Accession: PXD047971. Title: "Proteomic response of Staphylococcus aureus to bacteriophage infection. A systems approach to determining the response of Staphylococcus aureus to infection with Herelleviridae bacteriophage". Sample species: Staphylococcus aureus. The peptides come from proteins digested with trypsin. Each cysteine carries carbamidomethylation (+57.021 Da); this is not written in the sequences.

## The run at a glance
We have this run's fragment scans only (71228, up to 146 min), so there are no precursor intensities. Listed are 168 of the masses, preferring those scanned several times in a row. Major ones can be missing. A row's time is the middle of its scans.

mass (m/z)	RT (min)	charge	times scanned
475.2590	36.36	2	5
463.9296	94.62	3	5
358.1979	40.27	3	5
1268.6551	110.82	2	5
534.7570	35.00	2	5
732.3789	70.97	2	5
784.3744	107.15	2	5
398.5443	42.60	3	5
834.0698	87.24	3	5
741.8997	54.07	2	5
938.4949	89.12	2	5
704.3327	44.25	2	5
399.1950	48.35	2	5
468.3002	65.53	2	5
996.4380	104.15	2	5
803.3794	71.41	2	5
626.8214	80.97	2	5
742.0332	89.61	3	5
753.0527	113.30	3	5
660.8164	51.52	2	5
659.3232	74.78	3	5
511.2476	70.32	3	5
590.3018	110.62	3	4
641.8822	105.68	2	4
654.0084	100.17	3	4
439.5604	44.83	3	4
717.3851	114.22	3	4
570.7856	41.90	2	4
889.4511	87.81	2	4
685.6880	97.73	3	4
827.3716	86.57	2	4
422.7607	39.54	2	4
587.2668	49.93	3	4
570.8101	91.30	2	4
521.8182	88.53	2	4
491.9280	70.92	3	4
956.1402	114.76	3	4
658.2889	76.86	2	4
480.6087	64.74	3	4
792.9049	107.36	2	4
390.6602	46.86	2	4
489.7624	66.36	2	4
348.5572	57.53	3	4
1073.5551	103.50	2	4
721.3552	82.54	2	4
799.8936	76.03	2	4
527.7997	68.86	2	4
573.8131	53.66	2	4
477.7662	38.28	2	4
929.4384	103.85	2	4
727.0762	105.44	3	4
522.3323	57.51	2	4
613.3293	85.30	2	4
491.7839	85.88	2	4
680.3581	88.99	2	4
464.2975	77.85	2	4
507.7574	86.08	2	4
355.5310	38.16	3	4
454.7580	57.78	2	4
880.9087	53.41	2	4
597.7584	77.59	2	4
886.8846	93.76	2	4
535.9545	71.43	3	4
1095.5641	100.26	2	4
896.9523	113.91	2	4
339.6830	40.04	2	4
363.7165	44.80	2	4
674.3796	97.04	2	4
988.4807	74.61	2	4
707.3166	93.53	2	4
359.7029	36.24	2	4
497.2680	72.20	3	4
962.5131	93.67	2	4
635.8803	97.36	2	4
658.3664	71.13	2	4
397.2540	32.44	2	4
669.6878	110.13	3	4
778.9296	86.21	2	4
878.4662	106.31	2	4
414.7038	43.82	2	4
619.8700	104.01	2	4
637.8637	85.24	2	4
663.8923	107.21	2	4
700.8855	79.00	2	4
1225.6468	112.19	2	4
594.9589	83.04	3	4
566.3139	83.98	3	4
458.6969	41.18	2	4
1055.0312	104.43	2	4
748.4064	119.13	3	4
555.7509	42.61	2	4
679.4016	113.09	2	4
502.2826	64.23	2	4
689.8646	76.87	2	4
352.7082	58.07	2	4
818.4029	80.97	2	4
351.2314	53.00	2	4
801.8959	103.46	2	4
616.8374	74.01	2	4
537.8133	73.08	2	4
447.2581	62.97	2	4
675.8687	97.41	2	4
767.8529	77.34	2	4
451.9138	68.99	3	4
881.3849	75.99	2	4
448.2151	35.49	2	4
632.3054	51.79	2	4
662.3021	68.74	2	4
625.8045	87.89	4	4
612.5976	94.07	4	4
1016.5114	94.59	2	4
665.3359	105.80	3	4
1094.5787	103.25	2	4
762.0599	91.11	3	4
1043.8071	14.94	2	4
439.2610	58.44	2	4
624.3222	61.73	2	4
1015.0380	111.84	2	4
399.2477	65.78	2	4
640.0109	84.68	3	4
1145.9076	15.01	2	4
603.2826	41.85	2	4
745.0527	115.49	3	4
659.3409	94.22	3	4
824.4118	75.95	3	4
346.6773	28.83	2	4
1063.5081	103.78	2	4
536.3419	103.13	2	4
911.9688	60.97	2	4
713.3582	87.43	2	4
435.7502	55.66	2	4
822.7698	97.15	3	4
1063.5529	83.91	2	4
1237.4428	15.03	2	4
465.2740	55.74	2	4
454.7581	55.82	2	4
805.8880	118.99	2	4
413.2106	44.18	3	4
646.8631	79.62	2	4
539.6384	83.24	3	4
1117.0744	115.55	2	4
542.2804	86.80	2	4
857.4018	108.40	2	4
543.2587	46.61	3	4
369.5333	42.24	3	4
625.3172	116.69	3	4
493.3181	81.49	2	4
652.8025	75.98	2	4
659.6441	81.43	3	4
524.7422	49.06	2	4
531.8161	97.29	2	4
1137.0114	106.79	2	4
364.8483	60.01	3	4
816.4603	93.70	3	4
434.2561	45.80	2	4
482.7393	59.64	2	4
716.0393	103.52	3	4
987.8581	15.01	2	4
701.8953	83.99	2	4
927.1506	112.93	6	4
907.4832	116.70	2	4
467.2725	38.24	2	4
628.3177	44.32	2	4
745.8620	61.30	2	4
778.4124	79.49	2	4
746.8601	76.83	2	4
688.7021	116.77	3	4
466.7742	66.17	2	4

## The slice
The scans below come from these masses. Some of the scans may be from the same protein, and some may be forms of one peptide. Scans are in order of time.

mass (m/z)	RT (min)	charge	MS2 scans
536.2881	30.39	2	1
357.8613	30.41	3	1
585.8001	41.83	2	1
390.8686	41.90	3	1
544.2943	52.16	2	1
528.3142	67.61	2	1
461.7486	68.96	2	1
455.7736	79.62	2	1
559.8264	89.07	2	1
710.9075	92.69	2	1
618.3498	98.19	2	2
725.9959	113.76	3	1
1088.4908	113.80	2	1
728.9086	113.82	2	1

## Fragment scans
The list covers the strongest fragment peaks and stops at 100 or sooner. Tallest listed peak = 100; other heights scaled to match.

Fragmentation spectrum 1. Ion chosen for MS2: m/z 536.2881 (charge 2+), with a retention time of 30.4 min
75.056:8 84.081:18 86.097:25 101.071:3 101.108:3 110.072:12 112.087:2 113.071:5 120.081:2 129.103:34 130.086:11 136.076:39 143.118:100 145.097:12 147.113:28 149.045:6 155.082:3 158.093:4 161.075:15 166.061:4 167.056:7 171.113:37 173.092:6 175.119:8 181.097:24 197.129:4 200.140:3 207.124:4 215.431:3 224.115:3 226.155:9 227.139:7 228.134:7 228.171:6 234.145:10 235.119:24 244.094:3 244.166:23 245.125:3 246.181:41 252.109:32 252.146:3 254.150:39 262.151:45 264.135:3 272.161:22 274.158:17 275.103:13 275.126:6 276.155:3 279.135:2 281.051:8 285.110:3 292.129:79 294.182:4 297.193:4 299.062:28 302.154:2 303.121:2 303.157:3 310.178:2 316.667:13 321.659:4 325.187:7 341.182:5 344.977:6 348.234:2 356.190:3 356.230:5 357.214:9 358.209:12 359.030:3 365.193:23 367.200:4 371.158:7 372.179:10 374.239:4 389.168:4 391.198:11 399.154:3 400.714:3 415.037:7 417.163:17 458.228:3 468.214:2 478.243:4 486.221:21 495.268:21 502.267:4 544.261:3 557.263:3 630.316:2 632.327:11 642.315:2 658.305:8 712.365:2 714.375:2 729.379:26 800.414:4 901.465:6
What each peak is:
147.11 y1
244.17 y2
358.21 y3
495.27 y4
632.33 y5
316.67 y5++
729.38 y6
365.19 y6++
800.41 y7
400.71 y7++
901.47 y8
171.11 b2
272.16 b3
714.38 b7
129.10 y1-H2O
130.09 y1-NH3
226.16 y2-H2O
227.14 y2-NH3
341.18 y3-NH3
478.24 y4-NH3
254.15 b3-H2O
325.19 b4-H2O
143.12 a2
372.18 PHH internal
389.17 HHN internal
486.22 PHHN internal
84.08 immonium K-NH3
86.10 immonium L/I
101.11 immonium K
110.07 immonium H
ID: GITAPHHNPK [99%]
Protein: N-acetyl-L,L-diaminopimelate deacetylase (TMSFP482_04930, A0A5S9I376)

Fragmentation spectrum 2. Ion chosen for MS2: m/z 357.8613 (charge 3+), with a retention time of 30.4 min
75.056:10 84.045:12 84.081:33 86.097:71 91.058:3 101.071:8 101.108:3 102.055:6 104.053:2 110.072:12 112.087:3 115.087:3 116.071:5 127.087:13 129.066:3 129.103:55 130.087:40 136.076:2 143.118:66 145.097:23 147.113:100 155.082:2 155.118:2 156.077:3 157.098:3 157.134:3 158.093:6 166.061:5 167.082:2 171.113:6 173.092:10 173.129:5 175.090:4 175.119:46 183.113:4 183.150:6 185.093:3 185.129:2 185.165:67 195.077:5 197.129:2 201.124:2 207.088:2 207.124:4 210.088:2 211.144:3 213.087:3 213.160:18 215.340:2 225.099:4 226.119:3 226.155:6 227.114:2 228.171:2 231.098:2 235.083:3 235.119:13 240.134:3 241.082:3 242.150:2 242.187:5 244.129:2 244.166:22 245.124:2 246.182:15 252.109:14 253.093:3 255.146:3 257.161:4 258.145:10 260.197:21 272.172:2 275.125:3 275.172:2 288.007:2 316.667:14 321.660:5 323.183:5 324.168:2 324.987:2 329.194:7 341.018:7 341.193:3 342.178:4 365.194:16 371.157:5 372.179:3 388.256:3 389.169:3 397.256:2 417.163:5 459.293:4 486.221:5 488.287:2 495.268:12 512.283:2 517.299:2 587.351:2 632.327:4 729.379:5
The same neutral mass as scan 1, in a different charge state and at about the same time. Shared peaks include that scan's b2, y1, y2, y4, y5, y5++, y6 and y6++.
What each peak is:
147.11 y1
244.17 y2
495.27 y4
632.33 y5
316.67 y5++
729.38 y6
365.19 y6++
171.11 b2
129.10 y1-H2O
130.09 y1-NH3
226.16 y2-H2O
143.12 a2
372.18 PHH internal
389.17 HHN internal
486.22 PHHN internal
84.08 immonium K-NH3
86.10 immonium L/I
101.11 immonium K
110.07 immonium H
ID: GITAPHHNPK [99%]
Protein: N-acetyl-L,L-diaminopimelate deacetylase (TMSFP482_04930, A0A5S9I376)

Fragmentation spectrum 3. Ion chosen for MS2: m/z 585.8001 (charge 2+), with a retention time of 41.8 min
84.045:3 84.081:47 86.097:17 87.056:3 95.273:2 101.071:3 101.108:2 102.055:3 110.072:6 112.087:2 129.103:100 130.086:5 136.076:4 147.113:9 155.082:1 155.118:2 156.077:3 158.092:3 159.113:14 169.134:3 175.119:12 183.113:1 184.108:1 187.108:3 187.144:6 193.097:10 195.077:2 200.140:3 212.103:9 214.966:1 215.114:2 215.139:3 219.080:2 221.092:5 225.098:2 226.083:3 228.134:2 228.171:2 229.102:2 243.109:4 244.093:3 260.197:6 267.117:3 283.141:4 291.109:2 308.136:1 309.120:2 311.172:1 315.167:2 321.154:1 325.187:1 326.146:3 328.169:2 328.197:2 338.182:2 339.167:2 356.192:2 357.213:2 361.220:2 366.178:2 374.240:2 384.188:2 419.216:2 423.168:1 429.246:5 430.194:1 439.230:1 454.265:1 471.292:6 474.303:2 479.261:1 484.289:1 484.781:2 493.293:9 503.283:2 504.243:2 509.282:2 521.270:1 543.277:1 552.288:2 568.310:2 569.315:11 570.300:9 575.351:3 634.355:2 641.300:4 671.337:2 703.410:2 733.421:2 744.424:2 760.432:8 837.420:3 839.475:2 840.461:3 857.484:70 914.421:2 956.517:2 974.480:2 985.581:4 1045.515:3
What each peak is:
147.11 y1
504.24 y4
641.30 y5
321.15 y5++
837.42 y7
419.22 y7++
221.09 b2
129.10 y1-H2O
130.09 y1-NH3
193.10 a2
84.05 immonium E-H2O
84.08 immonium K-NH3
86.10 immonium L/I
87.06 immonium N
101.11 immonium K
102.06 immonium E
110.07 immonium H
136.08 immonium Y
ID: GYLPVHNNEK [90%]
Protein: N-acetyl-L,L-diaminopimelate deacetylase (TMSFP482_04930, A0A5S9I376)

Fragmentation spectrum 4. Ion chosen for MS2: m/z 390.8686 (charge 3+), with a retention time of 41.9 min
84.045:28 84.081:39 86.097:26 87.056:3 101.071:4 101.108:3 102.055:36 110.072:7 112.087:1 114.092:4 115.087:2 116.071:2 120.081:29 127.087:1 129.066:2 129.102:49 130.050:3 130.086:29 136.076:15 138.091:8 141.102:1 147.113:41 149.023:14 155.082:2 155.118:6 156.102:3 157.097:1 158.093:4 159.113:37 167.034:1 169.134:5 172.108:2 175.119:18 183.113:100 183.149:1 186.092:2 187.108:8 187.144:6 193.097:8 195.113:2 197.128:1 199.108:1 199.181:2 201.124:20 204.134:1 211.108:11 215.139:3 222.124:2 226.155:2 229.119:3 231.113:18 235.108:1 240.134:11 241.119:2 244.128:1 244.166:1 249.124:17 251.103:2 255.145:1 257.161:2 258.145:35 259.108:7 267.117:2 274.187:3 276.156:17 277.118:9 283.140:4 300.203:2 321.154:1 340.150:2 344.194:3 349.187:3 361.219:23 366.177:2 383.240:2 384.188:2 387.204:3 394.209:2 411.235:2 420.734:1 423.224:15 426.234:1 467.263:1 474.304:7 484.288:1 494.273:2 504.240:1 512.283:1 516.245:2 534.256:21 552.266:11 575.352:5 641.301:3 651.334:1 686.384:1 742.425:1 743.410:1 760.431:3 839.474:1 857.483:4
The same neutral mass as scan 3, at another charge and at about the same time. The peaks in common include scan 3's y1, y4, y5 and y5++.
What each peak is:
147.11 y1
276.16 y2
504.24 y4
641.30 y5
321.15 y5++
129.10 y1-H2O
130.09 y1-NH3
258.15 y2-H2O
512.28 b5-H2O
193.10 a2
84.05 immonium E-H2O
84.08 immonium K-NH3
86.10 immonium L/I
87.06 immonium N
101.11 immonium K
102.06 immonium E
110.07 immonium H
136.08 immonium Y
ID: GYLPVHNNEK [90%]
Protein: N-acetyl-L,L-diaminopimelate deacetylase (TMSFP482_04930, A0A5S9I376)

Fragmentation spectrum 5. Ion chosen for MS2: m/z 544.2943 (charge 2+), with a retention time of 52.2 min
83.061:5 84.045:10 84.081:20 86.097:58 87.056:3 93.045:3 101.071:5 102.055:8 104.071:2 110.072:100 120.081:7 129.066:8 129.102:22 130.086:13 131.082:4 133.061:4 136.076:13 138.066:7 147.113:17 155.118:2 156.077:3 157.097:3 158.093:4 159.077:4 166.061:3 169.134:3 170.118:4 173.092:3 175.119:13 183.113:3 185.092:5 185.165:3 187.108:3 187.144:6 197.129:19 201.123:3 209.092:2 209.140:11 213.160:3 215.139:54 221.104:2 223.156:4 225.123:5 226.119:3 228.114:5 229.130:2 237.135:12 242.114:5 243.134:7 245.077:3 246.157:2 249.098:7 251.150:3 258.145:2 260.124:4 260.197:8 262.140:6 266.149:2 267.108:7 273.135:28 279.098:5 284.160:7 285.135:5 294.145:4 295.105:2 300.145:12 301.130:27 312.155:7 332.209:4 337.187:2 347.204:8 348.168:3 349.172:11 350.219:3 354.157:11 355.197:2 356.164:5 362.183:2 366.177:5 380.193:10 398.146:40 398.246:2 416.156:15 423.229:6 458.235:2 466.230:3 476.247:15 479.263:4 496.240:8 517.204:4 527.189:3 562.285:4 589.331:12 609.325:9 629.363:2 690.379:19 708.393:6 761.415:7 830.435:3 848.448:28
What each peak is:
147.11 y1
262.14 y2
349.17 y3
496.24 y4
609.33 y5
708.39 y6
423.23 y7++
243.13 b2
380.19 b3
479.26 b4
129.10 y1-H2O
130.09 y1-NH3
690.38 y6-H2O
225.12 b2-H2O
362.18 b3-H2O
215.14 a2
348.17 EHV-H2O internal
350.22 HVI internal
366.18 EHV internal
84.05 immonium E-H2O
84.08 immonium K-NH3
86.10 immonium L/I
102.06 immonium E
110.07 immonium H
120.08 immonium F
ID: IEHVIFSDK [99%]
Protein: Formamidopyrimidine-DNA glycosylase (mutM, A0A898CK81)

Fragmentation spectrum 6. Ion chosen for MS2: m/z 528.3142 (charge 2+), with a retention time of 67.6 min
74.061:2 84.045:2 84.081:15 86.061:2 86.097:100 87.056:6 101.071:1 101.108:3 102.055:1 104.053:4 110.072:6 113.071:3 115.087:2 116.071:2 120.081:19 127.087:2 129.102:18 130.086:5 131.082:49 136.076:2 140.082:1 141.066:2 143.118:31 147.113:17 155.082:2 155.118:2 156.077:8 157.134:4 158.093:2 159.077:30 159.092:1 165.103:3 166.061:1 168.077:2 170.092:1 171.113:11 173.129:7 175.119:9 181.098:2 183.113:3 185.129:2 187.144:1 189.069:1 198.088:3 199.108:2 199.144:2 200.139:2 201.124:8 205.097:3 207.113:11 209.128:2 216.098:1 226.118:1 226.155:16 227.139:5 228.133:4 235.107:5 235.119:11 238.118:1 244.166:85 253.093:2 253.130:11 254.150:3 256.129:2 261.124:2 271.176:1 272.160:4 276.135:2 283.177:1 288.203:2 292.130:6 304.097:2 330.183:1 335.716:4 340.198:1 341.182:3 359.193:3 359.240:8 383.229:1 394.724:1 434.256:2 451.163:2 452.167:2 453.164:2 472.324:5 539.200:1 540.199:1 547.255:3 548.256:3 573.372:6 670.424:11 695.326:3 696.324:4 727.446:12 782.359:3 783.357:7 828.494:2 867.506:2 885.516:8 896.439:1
What each peak is:
175.12 y1
288.20 y2
359.24 y3
472.32 y4
573.37 y5
670.42 y6
335.72 y6++
727.45 y7
828.49 y8
885.52 y9
171.11 b2
228.13 b3
158.09 y1-NH3
271.18 y2-NH3
867.51 y9-H2O
434.26 y9-H2O++
143.12 a2
200.14 a3
198.09 GTG-H2O internal
216.10 GTG internal
238.12 TGP-H2O internal
254.15 LGT-H2O internal
256.13 TGP internal
272.16 LGT internal
383.23 PTIA internal
74.06 immonium T
86.10 immonium L/I
ID: GLGTGPTIALR [99%]
Protein: N-acetyl-L,L-diaminopimelate deacetylase (TMSFP482_04930, A0A5S9I376)

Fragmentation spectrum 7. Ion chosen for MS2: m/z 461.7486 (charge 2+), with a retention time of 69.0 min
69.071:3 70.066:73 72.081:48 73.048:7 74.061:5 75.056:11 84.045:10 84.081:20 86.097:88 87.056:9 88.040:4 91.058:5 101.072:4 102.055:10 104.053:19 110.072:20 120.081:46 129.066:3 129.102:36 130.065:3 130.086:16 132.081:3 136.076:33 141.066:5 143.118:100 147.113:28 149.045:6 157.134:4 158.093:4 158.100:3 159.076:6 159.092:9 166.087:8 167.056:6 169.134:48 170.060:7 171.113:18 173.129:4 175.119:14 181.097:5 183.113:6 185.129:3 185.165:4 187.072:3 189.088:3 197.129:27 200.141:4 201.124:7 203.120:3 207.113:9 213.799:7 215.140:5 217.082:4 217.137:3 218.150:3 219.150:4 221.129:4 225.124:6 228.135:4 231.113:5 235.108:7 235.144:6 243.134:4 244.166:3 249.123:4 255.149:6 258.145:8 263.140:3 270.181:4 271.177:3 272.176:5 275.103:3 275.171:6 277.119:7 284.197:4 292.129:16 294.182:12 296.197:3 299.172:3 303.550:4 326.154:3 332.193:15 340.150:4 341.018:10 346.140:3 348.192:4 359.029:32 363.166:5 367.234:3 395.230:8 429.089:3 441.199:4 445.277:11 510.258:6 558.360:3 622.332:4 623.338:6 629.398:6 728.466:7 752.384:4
What each peak is:
147.11 y1
294.18 y2
395.23 y3
510.26 y4
623.34 y5
752.38 y6
171.11 b2
129.10 y1-H2O
130.09 y1-NH3
143.12 a2
74.06 immonium T
84.05 immonium E-H2O
84.08 immonium K-NH3
86.10 immonium L/I
88.04 immonium D
102.06 immonium E
120.08 immonium F
ID: GIELDTFK [99%]
Protein: Formamidopyrimidine-DNA glycosylase (mutM, A0A898CK81)

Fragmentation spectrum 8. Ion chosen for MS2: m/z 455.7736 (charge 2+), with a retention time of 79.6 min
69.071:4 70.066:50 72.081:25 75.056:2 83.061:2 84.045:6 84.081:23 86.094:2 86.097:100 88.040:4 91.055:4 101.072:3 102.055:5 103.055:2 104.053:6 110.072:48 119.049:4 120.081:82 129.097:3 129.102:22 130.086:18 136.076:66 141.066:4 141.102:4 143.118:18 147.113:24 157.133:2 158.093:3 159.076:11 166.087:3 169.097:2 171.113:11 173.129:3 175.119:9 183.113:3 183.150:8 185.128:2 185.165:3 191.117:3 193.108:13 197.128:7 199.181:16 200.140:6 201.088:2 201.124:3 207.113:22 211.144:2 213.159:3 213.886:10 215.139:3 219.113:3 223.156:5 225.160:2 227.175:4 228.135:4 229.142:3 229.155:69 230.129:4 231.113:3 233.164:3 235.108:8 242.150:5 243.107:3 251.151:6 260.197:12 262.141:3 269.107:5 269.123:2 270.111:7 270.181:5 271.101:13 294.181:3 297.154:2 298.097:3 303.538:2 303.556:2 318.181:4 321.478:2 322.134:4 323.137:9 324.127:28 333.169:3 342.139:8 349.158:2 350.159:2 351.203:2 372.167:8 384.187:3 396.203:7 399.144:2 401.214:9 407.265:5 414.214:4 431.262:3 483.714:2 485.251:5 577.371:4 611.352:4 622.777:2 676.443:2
What each peak is:
147.11 y1
260.20 y2
407.27 y3
577.37 y5
676.44 y6
235.11 b2
129.10 y1-H2O
130.09 y1-NH3
207.11 a2
242.15 AVA internal
270.18 VAV internal
318.18 AVF internal
72.08 immonium V
84.08 immonium K-NH3
86.10 immonium L/I
120.08 immonium F
136.08 immonium Y
ID: YAVAVFLK [95%]
Protein: N-acetyl-L,L-diaminopimelate deacetylase (TMSFP482_04930, A0A5S9I376)

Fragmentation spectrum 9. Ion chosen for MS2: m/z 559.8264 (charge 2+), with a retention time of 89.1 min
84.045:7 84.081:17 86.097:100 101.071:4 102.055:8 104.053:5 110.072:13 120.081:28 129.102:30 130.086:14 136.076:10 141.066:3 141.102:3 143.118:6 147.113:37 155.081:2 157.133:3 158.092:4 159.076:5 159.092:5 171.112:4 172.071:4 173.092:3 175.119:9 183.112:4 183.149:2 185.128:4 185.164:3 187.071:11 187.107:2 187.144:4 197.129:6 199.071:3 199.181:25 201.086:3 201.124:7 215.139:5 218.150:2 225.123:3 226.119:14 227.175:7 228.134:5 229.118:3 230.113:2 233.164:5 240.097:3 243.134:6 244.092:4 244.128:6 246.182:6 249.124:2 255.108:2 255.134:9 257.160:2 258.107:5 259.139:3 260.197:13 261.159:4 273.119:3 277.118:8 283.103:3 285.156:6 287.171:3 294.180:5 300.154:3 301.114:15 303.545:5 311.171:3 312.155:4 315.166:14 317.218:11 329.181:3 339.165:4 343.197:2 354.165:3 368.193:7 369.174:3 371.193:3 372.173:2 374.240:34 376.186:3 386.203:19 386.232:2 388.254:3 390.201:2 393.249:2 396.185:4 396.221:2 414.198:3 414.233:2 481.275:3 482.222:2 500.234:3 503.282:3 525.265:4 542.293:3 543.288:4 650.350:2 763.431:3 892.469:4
What each peak is:
147.11 y1
294.18 y2
393.25 y3
261.16 y4++
650.35 y5
763.43 y6
892.47 y7
503.28 y8++
227.18 b2
129.10 y1-H2O
130.09 y1-NH3
199.18 a2
354.17 ELE-H2O internal
371.19 LEQ internal
372.17 ELE internal
500.23 ELEQ internal
84.05 immonium E-H2O
84.08 immonium K-NH3
86.10 immonium L/I
101.07 immonium Q
102.06 immonium E
120.08 immonium F
ID: IIELEQVFK [99%]
Protein: N-acetyl-L,L-diaminopimelate deacetylase (TMSFP482_04930, A0A5S9I376)

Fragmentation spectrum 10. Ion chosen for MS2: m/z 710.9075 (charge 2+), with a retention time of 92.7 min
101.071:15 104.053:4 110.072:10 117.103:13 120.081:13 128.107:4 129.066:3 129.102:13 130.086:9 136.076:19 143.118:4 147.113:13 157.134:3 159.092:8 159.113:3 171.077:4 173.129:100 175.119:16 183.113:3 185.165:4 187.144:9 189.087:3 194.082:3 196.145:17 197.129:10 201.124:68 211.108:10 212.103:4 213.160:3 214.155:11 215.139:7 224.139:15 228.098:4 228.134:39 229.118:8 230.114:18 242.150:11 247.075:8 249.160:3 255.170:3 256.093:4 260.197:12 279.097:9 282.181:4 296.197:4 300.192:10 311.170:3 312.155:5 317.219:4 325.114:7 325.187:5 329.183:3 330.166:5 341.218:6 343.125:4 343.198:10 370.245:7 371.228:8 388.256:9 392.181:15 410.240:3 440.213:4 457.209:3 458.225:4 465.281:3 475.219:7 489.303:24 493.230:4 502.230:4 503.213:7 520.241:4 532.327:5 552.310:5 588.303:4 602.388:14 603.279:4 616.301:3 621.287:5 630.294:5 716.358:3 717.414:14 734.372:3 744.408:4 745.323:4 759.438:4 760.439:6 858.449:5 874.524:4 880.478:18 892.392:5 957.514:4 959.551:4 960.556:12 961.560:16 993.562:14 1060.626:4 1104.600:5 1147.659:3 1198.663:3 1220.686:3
What each peak is:
147.11 y1
260.20 y2
388.26 y3
489.30 y4
602.39 y5
717.41 y6
880.48 y7
993.56 y8
1220.69 y10
201.12 b2
300.19 b3
129.10 y1-H2O
130.09 y1-NH3
370.25 y3-H2O
371.23 y3-NH3
1104.60 y9-NH3
552.31 y9-H2O++
183.11 b2-H2O
282.18 b3-H2O
410.24 b4-H2O
173.13 a2
312.16 DIT-H2O internal
325.19 ITQ-H2O internal
330.17 DIT internal
341.22 IVQ internal
343.20 ITQ internal
392.18 LYD internal
458.23 DITQ internal
493.23 YDIT internal
520.24 QLYD internal
101.07 immonium Q
136.08 immonium Y
ID: SIVQLYDITQIK [99%]
Protein: GNAT family N-acetyltransferase (GJH15_06730, A0A6A8FE35)

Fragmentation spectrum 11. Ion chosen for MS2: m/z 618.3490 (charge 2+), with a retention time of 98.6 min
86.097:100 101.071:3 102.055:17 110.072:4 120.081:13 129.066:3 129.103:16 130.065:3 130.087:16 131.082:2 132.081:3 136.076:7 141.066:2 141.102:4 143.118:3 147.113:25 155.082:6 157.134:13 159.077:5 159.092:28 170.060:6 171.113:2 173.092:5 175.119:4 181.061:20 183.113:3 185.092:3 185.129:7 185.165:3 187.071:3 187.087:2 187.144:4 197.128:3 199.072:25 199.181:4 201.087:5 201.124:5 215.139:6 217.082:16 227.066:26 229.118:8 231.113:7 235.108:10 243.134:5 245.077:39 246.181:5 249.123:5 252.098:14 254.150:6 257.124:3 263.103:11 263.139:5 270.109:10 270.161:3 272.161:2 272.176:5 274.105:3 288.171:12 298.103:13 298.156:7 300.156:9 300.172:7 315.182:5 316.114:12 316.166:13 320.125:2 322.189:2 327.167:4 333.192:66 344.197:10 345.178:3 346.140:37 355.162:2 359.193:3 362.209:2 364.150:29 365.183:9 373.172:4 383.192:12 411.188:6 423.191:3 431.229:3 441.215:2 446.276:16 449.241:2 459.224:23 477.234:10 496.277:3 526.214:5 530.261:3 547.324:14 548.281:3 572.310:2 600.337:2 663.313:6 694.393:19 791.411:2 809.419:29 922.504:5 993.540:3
What each peak is: no ion series assigned
ID: no confident match
A peptide near this m/z would explain some peaks: EDALDFTLWK [z=2] - y1 147.11, b2 245.08, b3 316.11, y2 333.19, y3 446.28, y4 547.32, y5 694.39, y6 809.42, y7 922.50, y8 993.54

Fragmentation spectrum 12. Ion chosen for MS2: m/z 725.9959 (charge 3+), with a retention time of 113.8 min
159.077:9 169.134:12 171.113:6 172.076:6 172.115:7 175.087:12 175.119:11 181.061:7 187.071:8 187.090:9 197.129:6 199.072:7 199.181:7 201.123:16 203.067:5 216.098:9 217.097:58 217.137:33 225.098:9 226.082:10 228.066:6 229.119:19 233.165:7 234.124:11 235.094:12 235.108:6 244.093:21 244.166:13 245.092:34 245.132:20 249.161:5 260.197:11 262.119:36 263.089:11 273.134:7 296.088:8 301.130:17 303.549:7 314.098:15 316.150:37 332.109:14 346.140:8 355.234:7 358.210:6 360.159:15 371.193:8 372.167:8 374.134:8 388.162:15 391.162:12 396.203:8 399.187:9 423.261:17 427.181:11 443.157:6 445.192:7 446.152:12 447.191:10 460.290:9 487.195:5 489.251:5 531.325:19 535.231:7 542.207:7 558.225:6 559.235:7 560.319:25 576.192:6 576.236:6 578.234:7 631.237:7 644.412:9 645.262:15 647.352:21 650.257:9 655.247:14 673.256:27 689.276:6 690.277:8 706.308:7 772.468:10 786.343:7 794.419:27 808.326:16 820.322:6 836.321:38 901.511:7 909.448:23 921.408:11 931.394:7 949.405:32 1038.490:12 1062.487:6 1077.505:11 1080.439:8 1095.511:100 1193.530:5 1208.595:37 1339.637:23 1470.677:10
What each peak is:
260.20 y2
423.26 y3
560.32 y4
647.35 y5
794.42 y6
909.45 y7
1038.49 y8
1095.51 y9
1208.60 y10
1339.64 y11
1470.68 y12
262.12 b2
391.16 b3
706.31 b6
1077.51 y9-H2O
245.09 b2-NH3
374.13 b3-NH3
576.19 b5-NH3
689.28 b6-NH3
820.32 b7-NH3
234.12 a2
314.10 ESD-H2O internal
316.15 SDL internal
332.11 ESD internal
360.16 DLM internal
372.17 FSH internal
388.16 SHY internal
445.19 ESDL internal
446.15 NESD internal
447.19 SDLM internal
487.20 DFSH internal
535.23 FSHY internal
ID: FNESDLMMIGEDFSHYLK [99%]
Protein: N-acetyl-L,L-diaminopimelate deacetylase (TMSFP482_04930, A0A5S9I376)

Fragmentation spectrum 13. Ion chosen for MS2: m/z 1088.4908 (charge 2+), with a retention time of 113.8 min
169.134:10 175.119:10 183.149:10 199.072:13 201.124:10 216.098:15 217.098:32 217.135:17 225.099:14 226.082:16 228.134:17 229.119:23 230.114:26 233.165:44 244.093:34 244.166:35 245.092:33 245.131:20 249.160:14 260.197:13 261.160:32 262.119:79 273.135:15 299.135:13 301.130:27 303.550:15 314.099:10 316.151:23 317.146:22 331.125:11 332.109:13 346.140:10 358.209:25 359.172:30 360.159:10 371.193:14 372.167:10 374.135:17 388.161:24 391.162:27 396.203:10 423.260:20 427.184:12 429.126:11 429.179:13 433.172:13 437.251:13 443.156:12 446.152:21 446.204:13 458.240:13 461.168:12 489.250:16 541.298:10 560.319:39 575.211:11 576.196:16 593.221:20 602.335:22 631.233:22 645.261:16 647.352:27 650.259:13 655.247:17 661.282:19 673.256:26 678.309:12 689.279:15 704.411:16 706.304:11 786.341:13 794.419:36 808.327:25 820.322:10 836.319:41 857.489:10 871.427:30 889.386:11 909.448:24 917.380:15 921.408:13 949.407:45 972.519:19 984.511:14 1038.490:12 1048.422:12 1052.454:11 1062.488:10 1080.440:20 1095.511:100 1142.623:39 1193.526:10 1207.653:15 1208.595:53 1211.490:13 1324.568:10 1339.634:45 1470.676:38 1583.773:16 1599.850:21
The same neutral mass as scan 12, at another charge and at about the same time. Recurring here: scan 12's y5, y6, y7, y8, y9, y10, y11 and y12.
What each peak is:
260.20 y2
423.26 y3
560.32 y4
647.35 y5
794.42 y6
909.45 y7
1038.49 y8
1095.51 y9
1208.60 y10
1339.63 y11
1470.68 y12
1583.77 y13
262.12 b2
391.16 b3
593.22 b5
706.30 b6
245.09 b2-NH3
374.14 b3-NH3
461.17 b4-NH3
575.21 b5-H2O
576.20 b5-NH3
689.28 b6-NH3
820.32 b7-NH3
678.31 a6
314.10 ESD-H2O internal
316.15 SDL internal
331.13 NES internal
332.11 ESD internal
360.16 DLM internal
372.17 FSH internal
388.16 SHY internal
446.15 NESD internal
ID: FNESDLMMIGEDFSHYLK [99%]
Protein: N-acetyl-L,L-diaminopimelate deacetylase (TMSFP482_04930, A0A5S9I376)
Likely interfering peptide: FITQSPFNVGIDAAILMNPK [z=2] - y2 244.17, b2 261.16, y3 358.21, y4 489.25, y5 602.34, y8 857.49, y9 972.52, y11 1142.62, y15 1599.85

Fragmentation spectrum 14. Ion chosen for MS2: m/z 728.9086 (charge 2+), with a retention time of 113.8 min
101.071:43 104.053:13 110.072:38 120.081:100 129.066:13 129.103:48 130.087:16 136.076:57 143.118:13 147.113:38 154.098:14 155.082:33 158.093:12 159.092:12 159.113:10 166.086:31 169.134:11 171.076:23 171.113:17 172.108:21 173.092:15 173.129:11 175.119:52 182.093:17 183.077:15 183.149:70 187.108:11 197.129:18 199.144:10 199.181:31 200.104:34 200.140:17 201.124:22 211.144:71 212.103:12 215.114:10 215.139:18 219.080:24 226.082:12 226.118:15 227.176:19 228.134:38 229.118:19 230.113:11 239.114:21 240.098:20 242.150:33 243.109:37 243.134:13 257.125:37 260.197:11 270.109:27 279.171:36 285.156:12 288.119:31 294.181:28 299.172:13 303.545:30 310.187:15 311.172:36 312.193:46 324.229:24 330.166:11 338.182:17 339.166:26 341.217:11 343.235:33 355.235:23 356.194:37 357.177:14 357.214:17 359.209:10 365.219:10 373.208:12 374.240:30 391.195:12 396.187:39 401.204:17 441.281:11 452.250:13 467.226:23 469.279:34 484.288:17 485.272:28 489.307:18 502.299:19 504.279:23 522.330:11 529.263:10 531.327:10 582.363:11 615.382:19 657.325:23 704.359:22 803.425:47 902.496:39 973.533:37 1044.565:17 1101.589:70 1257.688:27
What each peak is: no ion series assigned
ID: no peptide assigned
A peptide near this m/z would explain some peaks: QAGVGAAVVAELSER [z=2] - y1 175.12, b2 200.10, b3 257.13, b4 356.19, y3 391.20, y4 504.28, y6 704.36, y7 803.43, y8 902.50, y9 973.53, y10 1044.57, y11 1101.59, y13 1257.69

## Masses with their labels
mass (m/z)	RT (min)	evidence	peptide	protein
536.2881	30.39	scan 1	GITAPHHNPK	N-acetyl-L,L-diaminopimelate deacetylase (A0A5S9I376)
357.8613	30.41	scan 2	GITAPHHNPK	N-acetyl-L,L-diaminopimelate deacetylase (A0A5S9I376)
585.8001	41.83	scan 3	GYLPVHNNEK	N-acetyl-L,L-diaminopimelate deacetylase (A0A5S9I376)
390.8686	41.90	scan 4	GYLPVHNNEK	N-acetyl-L,L-diaminopimelate deacetylase (A0A5S9I376)
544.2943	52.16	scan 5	IEHVIFSDK	mutM
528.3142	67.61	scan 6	GLGTGPTIALR	N-acetyl-L,L-diaminopimelate deacetylase (A0A5S9I376)
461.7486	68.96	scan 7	GIELDTFK	mutM
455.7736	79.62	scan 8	YAVAVFLK	N-acetyl-L,L-diaminopimelate deacetylase (A0A5S9I376)
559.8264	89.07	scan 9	IIELEQVFK	N-acetyl-L,L-diaminopimelate deacetylase (A0A5S9I376)
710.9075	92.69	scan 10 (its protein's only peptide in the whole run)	SIVQLYDITQIK	GNAT family N-acetyltransferase (A0A6A8FE35) (rests on one peptide)
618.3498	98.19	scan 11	unlabelled	-
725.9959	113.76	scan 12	FNESDLMMIGEDFSHYLK	N-acetyl-L,L-diaminopimelate deacetylase (A0A5S9I376)
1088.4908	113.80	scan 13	FNESDLMMIGEDFSHYLK	N-acetyl-L,L-diaminopimelate deacetylase (A0A5S9I376)
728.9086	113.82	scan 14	unlabelled	-

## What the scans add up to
- Scans 1, 2, 3, 4, 6, 8, 9, 12 and 13: 6 peptides of N-acetyl-L,L-diaminopimelate deacetylase (TMSFP482_04930, A0A5S9I376). These scans cover residues 65-75, 295-304, 320-337, 354-363 and 373-389 of its 391 residues.
- Scans 5 and 7: 2 peptides of Formamidopyrimidine-DNA glycosylase (mutM, A0A898CK81). These scans cover residues 23-31 and 46-53 of its 290 residues.